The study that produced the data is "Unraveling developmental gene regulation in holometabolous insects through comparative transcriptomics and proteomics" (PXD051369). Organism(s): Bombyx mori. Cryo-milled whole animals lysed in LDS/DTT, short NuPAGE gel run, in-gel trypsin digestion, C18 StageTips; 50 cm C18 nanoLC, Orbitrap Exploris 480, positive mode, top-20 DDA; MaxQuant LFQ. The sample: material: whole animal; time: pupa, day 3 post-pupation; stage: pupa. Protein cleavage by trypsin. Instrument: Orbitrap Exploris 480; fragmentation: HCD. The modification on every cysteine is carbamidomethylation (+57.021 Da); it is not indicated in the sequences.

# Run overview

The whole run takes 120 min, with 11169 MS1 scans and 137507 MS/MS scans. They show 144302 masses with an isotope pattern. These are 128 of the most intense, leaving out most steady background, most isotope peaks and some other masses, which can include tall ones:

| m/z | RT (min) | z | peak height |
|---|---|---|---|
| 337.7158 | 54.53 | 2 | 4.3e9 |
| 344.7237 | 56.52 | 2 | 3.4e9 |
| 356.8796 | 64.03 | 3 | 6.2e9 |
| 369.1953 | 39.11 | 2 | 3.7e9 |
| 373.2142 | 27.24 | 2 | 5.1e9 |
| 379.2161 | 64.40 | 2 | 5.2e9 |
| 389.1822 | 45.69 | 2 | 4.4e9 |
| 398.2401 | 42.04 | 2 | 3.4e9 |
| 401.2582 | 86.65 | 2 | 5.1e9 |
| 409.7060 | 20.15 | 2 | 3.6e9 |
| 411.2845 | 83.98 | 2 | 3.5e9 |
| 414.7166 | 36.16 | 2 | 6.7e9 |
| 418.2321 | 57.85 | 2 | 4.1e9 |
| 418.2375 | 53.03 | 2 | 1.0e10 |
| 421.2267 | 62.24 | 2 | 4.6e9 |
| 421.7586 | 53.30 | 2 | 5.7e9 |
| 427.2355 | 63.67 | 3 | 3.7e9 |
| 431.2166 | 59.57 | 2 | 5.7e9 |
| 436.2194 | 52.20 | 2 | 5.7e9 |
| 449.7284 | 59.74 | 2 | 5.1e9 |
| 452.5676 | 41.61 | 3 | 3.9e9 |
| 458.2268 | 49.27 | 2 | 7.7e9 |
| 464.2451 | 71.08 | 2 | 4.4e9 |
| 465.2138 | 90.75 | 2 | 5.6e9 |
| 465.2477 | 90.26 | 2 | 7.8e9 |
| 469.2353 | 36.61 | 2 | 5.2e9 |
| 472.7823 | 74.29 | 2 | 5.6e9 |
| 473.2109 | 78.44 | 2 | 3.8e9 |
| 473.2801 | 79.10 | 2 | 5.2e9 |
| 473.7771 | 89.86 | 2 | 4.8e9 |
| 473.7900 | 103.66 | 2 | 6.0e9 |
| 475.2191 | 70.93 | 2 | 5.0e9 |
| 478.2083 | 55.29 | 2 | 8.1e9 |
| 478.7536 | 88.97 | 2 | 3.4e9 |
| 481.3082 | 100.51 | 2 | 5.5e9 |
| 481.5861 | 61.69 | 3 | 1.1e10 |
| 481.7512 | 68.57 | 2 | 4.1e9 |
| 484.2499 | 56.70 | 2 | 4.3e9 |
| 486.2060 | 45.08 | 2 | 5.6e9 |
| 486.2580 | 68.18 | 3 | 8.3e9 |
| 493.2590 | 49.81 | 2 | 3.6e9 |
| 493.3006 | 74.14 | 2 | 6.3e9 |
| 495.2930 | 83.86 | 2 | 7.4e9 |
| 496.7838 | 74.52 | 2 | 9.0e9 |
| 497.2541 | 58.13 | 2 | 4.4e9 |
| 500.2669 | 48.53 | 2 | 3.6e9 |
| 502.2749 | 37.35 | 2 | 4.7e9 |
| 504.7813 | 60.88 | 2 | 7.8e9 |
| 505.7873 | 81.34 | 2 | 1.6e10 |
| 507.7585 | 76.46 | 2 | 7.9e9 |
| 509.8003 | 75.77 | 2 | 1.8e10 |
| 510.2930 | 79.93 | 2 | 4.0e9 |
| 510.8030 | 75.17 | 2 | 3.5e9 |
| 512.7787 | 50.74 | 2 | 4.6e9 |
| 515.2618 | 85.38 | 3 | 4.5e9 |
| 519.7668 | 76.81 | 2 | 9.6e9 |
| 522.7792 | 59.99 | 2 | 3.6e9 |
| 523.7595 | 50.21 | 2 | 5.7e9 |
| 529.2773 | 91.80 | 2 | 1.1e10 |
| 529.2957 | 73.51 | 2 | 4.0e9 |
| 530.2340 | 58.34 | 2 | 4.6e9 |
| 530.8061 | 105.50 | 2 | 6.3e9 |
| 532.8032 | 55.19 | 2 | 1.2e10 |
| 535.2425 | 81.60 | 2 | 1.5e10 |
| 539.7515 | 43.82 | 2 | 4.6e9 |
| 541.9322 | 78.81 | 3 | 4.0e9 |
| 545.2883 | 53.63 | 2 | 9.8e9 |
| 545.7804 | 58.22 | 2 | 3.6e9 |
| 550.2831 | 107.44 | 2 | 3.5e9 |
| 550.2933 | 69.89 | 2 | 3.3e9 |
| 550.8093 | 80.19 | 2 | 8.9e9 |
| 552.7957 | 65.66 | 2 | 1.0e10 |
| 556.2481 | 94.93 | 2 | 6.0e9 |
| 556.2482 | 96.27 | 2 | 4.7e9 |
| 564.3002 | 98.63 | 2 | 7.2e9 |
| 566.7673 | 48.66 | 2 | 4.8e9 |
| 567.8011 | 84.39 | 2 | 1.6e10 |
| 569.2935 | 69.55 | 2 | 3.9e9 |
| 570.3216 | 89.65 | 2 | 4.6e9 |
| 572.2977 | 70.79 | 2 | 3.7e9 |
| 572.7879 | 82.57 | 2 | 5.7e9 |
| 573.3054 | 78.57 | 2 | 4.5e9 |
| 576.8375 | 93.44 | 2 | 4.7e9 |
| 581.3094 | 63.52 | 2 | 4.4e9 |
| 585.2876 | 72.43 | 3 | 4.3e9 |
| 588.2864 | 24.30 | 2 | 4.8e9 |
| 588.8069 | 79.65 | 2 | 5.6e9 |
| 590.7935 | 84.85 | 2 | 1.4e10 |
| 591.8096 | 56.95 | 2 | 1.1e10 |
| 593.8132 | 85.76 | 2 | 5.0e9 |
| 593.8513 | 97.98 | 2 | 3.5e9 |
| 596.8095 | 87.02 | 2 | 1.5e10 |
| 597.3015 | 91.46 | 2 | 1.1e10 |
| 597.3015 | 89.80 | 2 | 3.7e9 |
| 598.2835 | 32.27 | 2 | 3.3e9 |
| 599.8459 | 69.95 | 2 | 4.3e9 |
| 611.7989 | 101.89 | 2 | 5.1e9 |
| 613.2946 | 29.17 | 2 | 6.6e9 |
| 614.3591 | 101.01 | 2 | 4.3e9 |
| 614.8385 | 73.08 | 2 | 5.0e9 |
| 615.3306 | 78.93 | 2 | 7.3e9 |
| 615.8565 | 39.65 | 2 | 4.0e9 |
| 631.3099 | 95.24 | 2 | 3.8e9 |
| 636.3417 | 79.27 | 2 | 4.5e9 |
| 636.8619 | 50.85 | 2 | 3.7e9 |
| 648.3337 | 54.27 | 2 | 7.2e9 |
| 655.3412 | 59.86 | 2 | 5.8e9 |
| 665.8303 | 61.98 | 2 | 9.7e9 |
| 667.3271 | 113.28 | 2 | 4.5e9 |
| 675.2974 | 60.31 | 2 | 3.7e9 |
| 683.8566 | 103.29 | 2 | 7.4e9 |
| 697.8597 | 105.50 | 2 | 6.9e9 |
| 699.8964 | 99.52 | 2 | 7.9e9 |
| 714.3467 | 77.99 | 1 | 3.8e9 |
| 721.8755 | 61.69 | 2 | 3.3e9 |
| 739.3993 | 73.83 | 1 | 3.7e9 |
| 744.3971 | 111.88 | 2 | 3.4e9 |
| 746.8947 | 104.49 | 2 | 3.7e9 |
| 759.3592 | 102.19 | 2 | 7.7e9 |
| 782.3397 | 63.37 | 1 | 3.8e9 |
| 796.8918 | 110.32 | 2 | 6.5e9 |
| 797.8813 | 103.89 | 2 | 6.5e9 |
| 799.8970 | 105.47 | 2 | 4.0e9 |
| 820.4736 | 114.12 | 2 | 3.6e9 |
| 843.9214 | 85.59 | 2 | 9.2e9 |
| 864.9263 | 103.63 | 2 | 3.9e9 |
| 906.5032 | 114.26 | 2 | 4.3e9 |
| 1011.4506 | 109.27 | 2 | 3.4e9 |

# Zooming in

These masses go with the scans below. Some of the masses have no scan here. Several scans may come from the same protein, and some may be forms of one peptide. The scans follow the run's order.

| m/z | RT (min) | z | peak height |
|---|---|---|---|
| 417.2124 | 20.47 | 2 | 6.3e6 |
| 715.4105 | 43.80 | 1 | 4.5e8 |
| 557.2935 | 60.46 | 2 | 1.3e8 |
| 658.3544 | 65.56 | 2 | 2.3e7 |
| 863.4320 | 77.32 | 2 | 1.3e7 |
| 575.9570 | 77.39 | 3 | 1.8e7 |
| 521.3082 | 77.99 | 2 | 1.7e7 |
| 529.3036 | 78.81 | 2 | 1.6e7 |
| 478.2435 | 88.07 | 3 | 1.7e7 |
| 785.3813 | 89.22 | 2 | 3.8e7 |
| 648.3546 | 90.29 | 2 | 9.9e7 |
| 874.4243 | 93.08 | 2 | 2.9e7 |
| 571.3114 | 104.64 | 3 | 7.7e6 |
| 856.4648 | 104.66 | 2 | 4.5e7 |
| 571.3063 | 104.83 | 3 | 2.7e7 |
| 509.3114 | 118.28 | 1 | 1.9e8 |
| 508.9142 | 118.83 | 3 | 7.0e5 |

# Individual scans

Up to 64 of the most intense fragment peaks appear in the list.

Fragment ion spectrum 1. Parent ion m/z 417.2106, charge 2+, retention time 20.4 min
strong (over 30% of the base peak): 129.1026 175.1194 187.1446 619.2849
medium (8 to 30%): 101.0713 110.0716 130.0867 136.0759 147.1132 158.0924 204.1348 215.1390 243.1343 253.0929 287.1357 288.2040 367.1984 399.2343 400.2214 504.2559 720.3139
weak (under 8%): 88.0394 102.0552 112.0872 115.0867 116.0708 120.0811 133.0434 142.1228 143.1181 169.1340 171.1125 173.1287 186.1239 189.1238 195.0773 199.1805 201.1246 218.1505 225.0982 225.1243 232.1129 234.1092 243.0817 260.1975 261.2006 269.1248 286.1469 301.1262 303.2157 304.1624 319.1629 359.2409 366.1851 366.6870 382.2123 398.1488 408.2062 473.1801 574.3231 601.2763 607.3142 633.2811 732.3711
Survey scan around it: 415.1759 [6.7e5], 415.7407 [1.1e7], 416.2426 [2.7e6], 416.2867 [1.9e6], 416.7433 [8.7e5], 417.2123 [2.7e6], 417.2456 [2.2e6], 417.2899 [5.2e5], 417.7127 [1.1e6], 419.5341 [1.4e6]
Match: TIDHYGK
Confidence in the match: 99%
Alternatives: none found
Source protein: Short-chain dehydrogenease/reductase (692844, Q2F652)
Labelled peaks:
imm. D 88.0394
imm. H 110.0716
y1-H2O 129.1026
y1-NH3 130.0867
imm. Y 136.0759
y1 147.1132
y2-H2O 186.1239
a2 187.1446
y2 204.1348
b2 215.1390
y6++ 366.6870
y3 367.1984
prec-H2O++ 408.2062
int. DHYG 473.1801
y4 504.2559
y5-H2O 601.2763
y5 619.2849
y6 732.3711

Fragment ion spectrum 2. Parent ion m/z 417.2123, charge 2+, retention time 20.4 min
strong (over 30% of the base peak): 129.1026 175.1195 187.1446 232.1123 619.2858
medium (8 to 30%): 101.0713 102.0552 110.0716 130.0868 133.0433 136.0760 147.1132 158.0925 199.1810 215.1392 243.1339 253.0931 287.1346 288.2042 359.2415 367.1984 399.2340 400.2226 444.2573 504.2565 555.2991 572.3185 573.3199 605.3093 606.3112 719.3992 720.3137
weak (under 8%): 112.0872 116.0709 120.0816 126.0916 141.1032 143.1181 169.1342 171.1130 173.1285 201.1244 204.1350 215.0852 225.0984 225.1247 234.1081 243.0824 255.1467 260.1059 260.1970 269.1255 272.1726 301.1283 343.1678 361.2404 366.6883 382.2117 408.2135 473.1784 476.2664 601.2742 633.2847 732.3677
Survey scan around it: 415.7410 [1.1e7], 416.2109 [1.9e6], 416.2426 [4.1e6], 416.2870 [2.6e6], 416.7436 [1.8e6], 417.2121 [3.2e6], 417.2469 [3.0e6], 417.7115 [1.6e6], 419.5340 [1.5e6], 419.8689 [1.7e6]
Same precursor as scan 1 and at about the same time. The peaks in common include scan 1's b2, y1, y2, y3, y4, y5, y6 and y6++.
Match: TIDHYGK
Confidence in the match: 99%
Alternatives: none found
Source protein: Short-chain dehydrogenease/reductase (692844, Q2F652)
Labelled peaks:
imm. H 110.0716
y1-H2O 129.1026
y1-NH3 130.0868
imm. Y 136.0760
y1 147.1132
a2 187.1446
y2 204.1350
b2 215.1392
y6++ 366.6883
y3 367.1984
int. DHYG 473.1784
y4 504.2565
y5-H2O 601.2742
y5 619.2858
y6 732.3677

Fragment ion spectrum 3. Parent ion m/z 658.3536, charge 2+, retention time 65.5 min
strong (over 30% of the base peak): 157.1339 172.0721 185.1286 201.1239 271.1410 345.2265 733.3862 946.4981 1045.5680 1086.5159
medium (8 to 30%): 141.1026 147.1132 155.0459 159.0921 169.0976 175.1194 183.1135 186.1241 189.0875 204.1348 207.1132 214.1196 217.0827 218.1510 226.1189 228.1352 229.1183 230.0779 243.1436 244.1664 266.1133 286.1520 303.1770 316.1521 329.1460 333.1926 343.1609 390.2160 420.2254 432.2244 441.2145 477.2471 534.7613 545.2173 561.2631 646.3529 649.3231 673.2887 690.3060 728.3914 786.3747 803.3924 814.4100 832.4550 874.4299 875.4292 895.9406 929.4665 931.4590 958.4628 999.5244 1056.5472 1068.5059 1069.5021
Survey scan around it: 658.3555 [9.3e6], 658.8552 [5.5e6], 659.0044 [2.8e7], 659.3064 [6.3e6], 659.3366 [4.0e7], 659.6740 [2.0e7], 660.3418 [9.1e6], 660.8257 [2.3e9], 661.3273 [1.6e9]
Match: GNVVNVSSVN(+0.98)GIR
Confidence in the match: 95%
Alternatives: none found
Source protein: Short-chain dehydrogenease/reductase (692844, Q2F652)
Labelled peaks:
b2-NH3 155.0459
b2 172.0721
y1 175.1194
a3 243.1436
b3 271.1410
y3 345.2265
y6 646.3529
y7 733.3862
y8 832.4550
y9-NH3 929.4665
y9 946.4981
y10 1045.5680

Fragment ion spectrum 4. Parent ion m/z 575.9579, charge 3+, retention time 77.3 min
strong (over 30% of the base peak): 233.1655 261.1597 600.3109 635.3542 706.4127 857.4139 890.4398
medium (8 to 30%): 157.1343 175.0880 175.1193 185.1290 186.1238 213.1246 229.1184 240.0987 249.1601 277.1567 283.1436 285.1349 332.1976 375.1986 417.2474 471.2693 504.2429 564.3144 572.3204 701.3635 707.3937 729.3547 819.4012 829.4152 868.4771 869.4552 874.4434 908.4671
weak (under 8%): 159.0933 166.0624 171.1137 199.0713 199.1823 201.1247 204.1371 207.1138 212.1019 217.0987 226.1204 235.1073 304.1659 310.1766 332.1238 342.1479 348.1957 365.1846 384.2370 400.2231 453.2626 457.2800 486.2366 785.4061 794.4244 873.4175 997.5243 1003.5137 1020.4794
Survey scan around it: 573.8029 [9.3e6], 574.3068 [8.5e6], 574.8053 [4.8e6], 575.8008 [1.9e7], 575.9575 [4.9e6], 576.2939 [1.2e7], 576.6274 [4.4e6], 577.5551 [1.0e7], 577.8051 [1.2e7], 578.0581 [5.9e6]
Match: RGGLSEEQYAAFLER
Confidence in the match: 99%
Alternatives: none found
Source protein: Short-chain dehydrogenease/reductase (692844, Q2F652)
Labelled peaks:
y1 175.1193
y2 304.1659
int. AFL 332.1976
b7++ 365.1846
b4 384.2370
y3-NH3 400.2231
y3 417.2474
b5-H2O 453.2626
b5 471.2693
y4 564.3144
a6 572.3204
b6 600.3109
y5 635.3542
a7 701.3635
b7 729.3547
a8 829.4152
b8 857.4139
y7 869.4552
b9 1020.4794

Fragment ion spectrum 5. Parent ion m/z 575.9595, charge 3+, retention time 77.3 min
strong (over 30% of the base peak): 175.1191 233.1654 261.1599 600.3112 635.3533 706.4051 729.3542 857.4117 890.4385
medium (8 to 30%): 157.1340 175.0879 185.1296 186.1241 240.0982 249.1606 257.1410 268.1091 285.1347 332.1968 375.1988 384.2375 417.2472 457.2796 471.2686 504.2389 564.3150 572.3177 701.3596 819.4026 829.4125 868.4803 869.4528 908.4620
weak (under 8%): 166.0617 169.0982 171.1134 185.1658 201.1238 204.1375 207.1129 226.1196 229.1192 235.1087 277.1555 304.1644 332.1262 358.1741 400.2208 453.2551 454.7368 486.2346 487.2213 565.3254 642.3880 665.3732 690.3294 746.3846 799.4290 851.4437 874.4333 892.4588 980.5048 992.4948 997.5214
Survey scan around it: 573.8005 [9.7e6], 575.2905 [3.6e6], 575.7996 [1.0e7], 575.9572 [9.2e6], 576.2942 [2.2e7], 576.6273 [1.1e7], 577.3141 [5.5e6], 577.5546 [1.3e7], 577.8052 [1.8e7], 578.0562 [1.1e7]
Same precursor as scan 4 and at about the same time. The peaks in common include that scan's b7, b8, y1, y2, y3, y4, y5 and y7.
Match: RGGLSEEQYAAFLER
Confidence in the match: 99%
Alternatives: none found
Source protein: Short-chain dehydrogenease/reductase (692844, Q2F652)
Labelled peaks:
y1 175.1191
y2 304.1644
int. AFL 332.1968
b4 384.2375
y3-NH3 400.2208
y3 417.2472
b5-H2O 453.2551
b5 471.2686
y4 564.3150
a6 572.3177
b6 600.3112
y5 635.3533
a7 701.3596
b7 729.3542
a8 829.4125
y7-H2O 851.4437
b8 857.4117
y7 869.4528
y8 997.5214

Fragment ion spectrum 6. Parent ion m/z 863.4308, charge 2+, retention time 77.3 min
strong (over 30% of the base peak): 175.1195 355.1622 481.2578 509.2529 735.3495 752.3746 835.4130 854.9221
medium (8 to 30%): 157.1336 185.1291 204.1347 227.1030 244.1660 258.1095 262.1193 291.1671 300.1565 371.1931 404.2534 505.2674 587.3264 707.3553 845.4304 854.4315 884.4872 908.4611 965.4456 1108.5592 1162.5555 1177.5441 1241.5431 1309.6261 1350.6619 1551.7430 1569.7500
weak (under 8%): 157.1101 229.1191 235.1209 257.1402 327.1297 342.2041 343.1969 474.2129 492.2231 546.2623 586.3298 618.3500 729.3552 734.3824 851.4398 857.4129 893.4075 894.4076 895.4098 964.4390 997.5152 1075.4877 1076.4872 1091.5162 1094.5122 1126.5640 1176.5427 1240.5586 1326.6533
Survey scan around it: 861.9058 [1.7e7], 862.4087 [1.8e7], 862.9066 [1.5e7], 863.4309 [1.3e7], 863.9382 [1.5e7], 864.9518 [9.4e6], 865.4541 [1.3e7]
Same neutral mass as scan 4, in a different charge state and at about the same time. Shared peaks include that scan's b7, b8 and y1.
Match: RGGLSEEQYAAFLER
Confidence in the match: 99%
Alternatives: none found
Source protein: Short-chain dehydrogenease/reductase (692844, Q2F652)
Labelled peaks:
y1-H2O 157.1101
y1 175.1195
b10++ 546.2623
b7 729.3552
y7-H2O 851.4398
prec-H2O++ 854.4315
prec-NH3++ 854.9221
b8 857.4129
y8 997.5152
b10 1091.5162
y9-H2O 1108.5592
y9 1126.5640
b11 1162.5555
b12 1309.6261
b14 1551.7430
y14 1569.7500
Probable co-eluting peptide: IADAIM(+15.99)QACDDVISGK/2 at m/z 861.91, with b2 185.1291, y2 204.1347, y3 291.1671, b3 300.1565, b4 371.1931, y4 404.2534, y6 618.3500, y8 893.4075, y9 964.4390

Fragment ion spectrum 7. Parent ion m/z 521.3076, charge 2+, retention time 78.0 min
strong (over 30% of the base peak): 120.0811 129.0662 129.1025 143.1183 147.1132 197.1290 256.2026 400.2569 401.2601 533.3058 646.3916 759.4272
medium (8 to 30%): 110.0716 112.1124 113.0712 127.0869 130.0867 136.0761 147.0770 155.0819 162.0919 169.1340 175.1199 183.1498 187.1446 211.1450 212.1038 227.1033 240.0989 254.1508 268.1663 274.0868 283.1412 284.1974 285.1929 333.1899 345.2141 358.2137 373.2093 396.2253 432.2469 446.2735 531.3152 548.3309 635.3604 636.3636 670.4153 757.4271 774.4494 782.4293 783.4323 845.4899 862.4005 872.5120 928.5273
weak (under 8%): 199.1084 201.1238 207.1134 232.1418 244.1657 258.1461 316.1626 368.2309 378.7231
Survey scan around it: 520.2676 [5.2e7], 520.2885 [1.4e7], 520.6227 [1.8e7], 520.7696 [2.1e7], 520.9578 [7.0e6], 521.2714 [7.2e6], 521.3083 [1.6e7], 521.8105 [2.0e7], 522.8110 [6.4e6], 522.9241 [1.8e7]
Match: (+26.02)-LGAQLSLTGR
Confidence in the match: 65%
Alternatives: anything else - 35%
Source protein: Short-chain dehydrogenease/reductase (692844, Q2F652), if the peptide is right
Labelled peaks:
a1 112.1124
a2 169.1340
y1 175.1199
b2 197.1290
y2 232.1418
b3 268.1663
y3-NH3 316.1626
y3 333.1899
a4 368.2309
y7-H2O++ 378.7231
b4 396.2253
y4 446.2735
y5 533.3058
y6 646.3916
y7-NH3 757.4271
y7 774.4494
y8 845.4899

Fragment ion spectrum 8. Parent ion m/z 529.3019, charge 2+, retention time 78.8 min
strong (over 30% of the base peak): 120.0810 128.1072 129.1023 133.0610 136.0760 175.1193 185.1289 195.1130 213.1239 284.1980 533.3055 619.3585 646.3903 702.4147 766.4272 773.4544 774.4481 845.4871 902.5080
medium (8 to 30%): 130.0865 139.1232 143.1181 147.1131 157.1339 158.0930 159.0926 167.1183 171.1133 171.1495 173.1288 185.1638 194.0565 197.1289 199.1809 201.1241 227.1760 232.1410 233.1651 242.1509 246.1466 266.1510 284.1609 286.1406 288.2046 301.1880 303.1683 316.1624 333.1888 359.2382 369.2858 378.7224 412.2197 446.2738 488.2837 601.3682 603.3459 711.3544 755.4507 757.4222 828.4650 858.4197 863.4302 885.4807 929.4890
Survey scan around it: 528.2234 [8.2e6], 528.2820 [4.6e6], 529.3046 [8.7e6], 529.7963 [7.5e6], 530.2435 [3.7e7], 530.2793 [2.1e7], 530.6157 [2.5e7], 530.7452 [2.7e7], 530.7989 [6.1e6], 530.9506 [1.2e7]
Match: (+42.01)-LGAQLSLTGR
Confidence in the match: 90%
Alternatives: none found
Source protein: Short-chain dehydrogenease/reductase (692844, Q2F652)
Labelled peaks:
a1 128.1072
y1-NH3 158.0930
int. LS-CO 173.1288
y1 175.1193
a2 185.1289
b2-H2O 195.1130
int. LS 201.1241
b2 213.1239
y2 232.1410
int. QL 242.1509
b3-H2O 266.1510
b3 284.1609
y3-NH3 316.1624
y3 333.1888
y7-H2O++ 378.7224
b4 412.2197
y4 446.2738
y5 533.3055
y6 646.3903
y7-NH3 757.4222
y7 774.4481
y8-NH3 828.4650
y8 845.4871
y9-NH3 885.4807
y9 902.5080

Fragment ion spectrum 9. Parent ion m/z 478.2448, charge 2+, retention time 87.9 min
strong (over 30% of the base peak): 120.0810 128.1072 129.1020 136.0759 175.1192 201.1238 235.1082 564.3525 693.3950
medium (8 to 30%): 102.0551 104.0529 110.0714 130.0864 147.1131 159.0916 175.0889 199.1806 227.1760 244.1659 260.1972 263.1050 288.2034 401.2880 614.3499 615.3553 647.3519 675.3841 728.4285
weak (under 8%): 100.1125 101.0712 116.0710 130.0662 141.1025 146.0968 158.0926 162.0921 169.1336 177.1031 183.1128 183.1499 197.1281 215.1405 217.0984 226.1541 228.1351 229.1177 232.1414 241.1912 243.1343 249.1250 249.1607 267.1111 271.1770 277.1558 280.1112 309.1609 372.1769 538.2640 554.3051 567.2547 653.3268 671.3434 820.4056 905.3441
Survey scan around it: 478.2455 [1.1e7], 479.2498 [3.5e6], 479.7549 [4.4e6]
Match: DFEYLIR
Confidence in the match: 90%
Alternatives: none found
Source protein: Forkhead box K1 (A0A8R2M3H7)
Labelled peaks:
imm. E 102.0551
imm. F 120.0810
imm. Y 136.0759
y1-NH3 158.0926
y1 175.1192
int. LI-CO 199.1806
int. LI 227.1760
a2 235.1082
int. YL-CO 249.1607
b2 263.1050
y2-NH3 271.1770
int. YL 277.1558
y2 288.2034
y3 401.2880
y4 564.3525
y5-H2O 675.3841
y5 693.3950

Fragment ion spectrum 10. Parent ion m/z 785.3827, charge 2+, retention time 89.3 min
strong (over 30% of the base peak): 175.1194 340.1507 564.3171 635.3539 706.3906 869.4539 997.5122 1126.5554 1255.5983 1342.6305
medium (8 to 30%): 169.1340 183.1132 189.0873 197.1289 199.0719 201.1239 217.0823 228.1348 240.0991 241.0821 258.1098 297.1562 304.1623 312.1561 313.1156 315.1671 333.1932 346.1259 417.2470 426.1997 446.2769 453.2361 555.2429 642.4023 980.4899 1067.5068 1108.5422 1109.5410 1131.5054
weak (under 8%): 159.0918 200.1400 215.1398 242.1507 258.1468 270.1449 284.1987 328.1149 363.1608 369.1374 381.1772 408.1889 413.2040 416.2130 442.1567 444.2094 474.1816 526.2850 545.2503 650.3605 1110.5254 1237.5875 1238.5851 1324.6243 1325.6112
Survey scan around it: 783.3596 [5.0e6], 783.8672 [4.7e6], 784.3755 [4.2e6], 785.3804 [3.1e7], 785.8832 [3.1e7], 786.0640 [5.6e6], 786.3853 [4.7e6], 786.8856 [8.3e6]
Compared with scan 6, this peptide measures about 156.10 Da lighter. Recurring here: scan 6's y1, y8 and y9.
Match: GGLSEEQYAAFLER
Confidence in the match: 99%
Alternatives: none found
Source protein: Short-chain dehydrogenease/reductase (692844, Q2F652)
Labelled peaks:
y1 175.1194
int. LS-H2O 183.1132
int. SE-CO 189.0873
int. SE-H2O 199.0719
a3 200.1400
int. LS 201.1239
int. SE 217.0823
b3 228.1348
int. EQ-H2O 240.0991
int. EQ 258.1098
int. GLS 258.1468
b4-H2O 297.1562
y2 304.1623
b4 315.1671
int. SEE-H2O 328.1149
int. SEE 346.1259
a5 416.2130
y3 417.2470
b5-H2O 426.1997
b5 444.2094
int. SEEQ 474.1816
b6-H2O 555.2429
y4 564.3171
y5 635.3539
y6 706.3906
y7 869.4539
y8-NH3 980.4899
y8 997.5122
y9-H2O 1108.5422
y9-H2O iso1 1109.5410
y9 1126.5554
y10-H2O 1237.5875
y10-H2O iso1 1238.5851
y10 1255.5983
y11-H2O 1324.6243
y11-NH3 1325.6112
y11 1342.6305

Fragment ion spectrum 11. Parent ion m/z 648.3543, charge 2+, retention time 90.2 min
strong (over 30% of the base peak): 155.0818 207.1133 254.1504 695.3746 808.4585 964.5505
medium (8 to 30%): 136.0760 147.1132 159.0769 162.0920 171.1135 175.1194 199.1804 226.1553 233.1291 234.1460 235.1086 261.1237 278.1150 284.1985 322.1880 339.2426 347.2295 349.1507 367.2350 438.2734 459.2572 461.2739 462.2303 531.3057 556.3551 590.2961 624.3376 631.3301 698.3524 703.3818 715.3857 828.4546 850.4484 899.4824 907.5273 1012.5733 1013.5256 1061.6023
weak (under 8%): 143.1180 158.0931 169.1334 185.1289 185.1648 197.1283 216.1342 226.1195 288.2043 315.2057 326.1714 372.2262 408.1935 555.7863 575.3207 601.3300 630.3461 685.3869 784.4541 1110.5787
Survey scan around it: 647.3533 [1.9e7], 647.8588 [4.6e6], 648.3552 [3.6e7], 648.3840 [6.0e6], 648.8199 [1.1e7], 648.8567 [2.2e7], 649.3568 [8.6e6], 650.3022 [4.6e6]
Match: SFPGVLAYNISK
Confidence in the match: 99%
Alternatives: none found
Source protein: Short-chain dehydrogenease/reductase (692844, Q2F652)
Labelled peaks:
imm. Y 136.0760
y1 147.1132
int. PG 155.0818
int. LA 185.1289
a2 207.1133
y2-H2O 216.1342
y2 234.1460
b2 235.1086
int. PGV 254.1504
int. YN 278.1150
int. VLA 284.1985
y3 347.2295
int. AYN 349.1507
int. PGVL 367.2350
int. PGVLA 438.2734
y4 461.2739
y10++ 531.3057
y5 624.3376
y6 695.3746
y7 808.4585
y8 907.5273
y9 964.5505
y10 1061.6023
Probable co-eluting peptide: DAPYFLMSGPAK/2 at m/z 648.82, with y3 315.2057, y4 372.2262, y5 459.2572, y6 590.2961, y7 703.3818, y8 850.4484

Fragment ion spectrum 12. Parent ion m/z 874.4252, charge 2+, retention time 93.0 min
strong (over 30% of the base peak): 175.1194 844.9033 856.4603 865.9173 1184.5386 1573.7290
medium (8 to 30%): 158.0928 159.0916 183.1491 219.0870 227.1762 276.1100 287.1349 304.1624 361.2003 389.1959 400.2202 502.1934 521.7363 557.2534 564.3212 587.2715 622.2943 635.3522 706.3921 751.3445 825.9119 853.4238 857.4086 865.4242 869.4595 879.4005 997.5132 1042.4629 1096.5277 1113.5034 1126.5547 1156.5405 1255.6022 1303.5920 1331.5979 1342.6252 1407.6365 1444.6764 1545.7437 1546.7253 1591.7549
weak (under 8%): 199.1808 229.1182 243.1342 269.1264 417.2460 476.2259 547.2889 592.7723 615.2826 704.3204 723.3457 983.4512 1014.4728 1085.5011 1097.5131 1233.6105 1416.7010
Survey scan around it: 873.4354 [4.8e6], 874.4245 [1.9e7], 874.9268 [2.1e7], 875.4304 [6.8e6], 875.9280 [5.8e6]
Match: unknown

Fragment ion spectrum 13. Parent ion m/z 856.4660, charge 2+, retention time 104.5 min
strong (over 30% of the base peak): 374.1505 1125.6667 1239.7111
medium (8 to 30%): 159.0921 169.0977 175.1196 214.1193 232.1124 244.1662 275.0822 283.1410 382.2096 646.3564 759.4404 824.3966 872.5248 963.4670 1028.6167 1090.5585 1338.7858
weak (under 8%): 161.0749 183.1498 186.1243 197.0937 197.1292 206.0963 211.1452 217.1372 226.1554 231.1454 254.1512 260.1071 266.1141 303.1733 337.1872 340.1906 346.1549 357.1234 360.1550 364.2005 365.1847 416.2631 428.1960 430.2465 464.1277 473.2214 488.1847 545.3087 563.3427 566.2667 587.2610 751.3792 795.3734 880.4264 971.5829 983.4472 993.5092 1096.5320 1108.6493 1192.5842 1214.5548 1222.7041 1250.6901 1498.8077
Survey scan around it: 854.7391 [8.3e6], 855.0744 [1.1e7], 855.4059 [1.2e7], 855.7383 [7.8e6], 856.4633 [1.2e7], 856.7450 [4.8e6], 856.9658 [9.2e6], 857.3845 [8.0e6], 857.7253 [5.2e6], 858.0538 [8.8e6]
Match: VNCVNPGVILTELQR
Confidence in the match: 99%
Alternatives: none found
Source protein: Short-chain dehydrogenease/reductase (692844, Q2F652)
Labelled peaks:
y1 175.1196
a2 186.1243
b2-NH3 197.0937
b2 214.1193
int. CV-CO 232.1124
int. PGV 254.1512
int. CV 260.1071
int. NC 275.0822
y2 303.1733
a3 346.1549
b3-NH3 357.1234
b3 374.1505
y3 416.2631
b4 473.2214
y4 545.3087
y10++ 563.3427
b5 587.2610
y5 646.3564
y6 759.4404
y7 872.5248
y8 971.5829
y9 1028.6167
y10-NH3 1108.6493
y10 1125.6667
y11 1239.7111
y12 1338.7858
y13 1498.8077

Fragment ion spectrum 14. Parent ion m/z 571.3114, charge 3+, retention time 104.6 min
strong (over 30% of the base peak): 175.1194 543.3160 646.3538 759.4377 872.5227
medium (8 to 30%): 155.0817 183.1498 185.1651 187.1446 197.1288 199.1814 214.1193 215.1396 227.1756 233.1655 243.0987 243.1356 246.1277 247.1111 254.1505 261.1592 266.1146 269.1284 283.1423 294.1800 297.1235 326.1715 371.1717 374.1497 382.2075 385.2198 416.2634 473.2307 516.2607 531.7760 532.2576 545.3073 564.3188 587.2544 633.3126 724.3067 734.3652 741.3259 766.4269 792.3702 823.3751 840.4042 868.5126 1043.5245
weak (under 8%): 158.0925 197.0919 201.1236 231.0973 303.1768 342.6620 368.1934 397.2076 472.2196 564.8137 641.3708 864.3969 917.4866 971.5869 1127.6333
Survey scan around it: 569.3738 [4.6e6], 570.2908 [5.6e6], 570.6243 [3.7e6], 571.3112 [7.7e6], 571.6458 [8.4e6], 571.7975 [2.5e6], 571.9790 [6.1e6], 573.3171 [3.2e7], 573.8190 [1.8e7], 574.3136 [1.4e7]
Same neutral mass as scan 13, in a different charge state and at about the same time. Recurring here: scan 13's y1, y2, y3, y4, y5, y6, y7 and y8.
Match: VNCVNPGVILTELQR
Confidence in the match: 99%
Alternatives: none found
Source protein: Short-chain dehydrogenease/reductase (692844, Q2F652)
Labelled peaks:
int. PG 155.0817
y1-NH3 158.0925
y1 175.1194
int. LT-CO 187.1446
b2-NH3 197.0919
int. LT-H2O 197.1288
int. IL-CO 199.1814
b2 214.1193
int. LT 215.1396
int. IL 227.1756
int. TE 231.0973
int. EL 243.1356
int. PGV 254.1505
y2 303.1768
int. VNPG 368.1934
b3 374.1497
y3 416.2634
y4 545.3073
y5 646.3538
b7-NH3 724.3067
y6 759.4377
b8-NH3 823.3751
b8 840.4042
y7 872.5227
y8 971.5869

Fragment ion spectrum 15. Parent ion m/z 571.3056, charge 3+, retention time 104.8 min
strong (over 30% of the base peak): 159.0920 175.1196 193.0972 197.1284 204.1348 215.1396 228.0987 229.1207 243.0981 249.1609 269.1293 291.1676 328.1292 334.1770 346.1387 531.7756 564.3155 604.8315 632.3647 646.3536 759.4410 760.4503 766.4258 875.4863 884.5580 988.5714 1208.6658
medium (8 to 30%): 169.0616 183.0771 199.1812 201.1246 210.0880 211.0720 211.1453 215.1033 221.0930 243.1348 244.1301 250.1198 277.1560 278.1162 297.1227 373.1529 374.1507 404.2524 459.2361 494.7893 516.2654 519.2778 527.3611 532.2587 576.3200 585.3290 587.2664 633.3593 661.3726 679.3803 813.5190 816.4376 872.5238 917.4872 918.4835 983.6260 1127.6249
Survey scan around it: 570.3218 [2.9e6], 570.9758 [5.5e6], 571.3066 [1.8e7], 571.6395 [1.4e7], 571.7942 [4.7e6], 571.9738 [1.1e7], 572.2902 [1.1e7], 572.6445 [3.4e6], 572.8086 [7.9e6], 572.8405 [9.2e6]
The same precursor as scan 14 and at about the same time. Recurring here: scan 14's b3, y1, y5, y6 and y7.
Match: VNCVNPGVILTELQR
Confidence in the match: 90%
Alternatives: none found
Source protein: Short-chain dehydrogenease/reductase (692844, Q2F652)
Labelled peaks:
y1 175.1196
b3 374.1507
b5 587.2664
y5 646.3536
y6 759.4410
y7 872.5238

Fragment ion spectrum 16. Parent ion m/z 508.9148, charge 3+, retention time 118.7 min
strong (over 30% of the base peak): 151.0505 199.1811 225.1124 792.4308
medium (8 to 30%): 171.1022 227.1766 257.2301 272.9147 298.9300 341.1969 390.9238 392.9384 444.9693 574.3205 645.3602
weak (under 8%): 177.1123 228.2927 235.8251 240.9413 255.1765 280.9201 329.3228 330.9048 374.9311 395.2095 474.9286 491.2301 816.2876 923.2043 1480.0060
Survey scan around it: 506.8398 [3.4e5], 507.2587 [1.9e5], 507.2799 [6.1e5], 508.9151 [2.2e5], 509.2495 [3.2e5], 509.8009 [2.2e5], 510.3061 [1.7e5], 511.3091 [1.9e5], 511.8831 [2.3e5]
Match: no confident match

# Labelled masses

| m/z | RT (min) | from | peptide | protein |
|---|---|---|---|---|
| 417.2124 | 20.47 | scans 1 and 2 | TIDHYGK | Short-chain dehydrogenease/reductase (Q2F652) |
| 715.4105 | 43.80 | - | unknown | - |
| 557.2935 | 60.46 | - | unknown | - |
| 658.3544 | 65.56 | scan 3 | GNVVNVSSVN(+0.98)GIR | Short-chain dehydrogenease/reductase (Q2F652) |
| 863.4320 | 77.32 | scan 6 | RGGLSEEQYAAFLER | Short-chain dehydrogenease/reductase (Q2F652) |
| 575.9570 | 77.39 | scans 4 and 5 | RGGLSEEQYAAFLER | Short-chain dehydrogenease/reductase (Q2F652) |
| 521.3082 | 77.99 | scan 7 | (+26.02)-LGAQLSLTGR (uncertain) | Short-chain dehydrogenease/reductase (Q2F652), if the peptide is right |
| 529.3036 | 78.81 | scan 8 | (+42.01)-LGAQLSLTGR | Short-chain dehydrogenease/reductase (Q2F652) |
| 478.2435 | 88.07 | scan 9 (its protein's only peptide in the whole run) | DFEYLIR | Forkhead box K1 (A0A8R2M3H7) (rests on one peptide) |
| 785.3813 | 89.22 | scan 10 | GGLSEEQYAAFLER | Short-chain dehydrogenease/reductase (Q2F652) |
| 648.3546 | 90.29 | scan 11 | SFPGVLAYNISK | Short-chain dehydrogenease/reductase (Q2F652) |
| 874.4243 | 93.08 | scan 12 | unknown | - |
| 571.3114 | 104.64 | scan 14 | VNCVNPGVILTELQR | Short-chain dehydrogenease/reductase (Q2F652) |
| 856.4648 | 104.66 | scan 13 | VNCVNPGVILTELQR | Short-chain dehydrogenease/reductase (Q2F652) |
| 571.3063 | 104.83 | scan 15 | VNCVNPGVILTELQR | Short-chain dehydrogenease/reductase (Q2F652) |
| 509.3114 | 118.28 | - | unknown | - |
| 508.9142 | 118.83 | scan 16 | unknown | - |

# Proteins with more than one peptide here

- Scans 1, 2, 3, 4, 5, 6, 8, 10, 11, 13, 14 and 15: 7 peptides of Short-chain dehydrogenease/reductase (692844, Q2F652). These scans cover residues 28-37, 75-81, 132-156 and 177-206 of its 254 residues. Scan 7 may belong here too.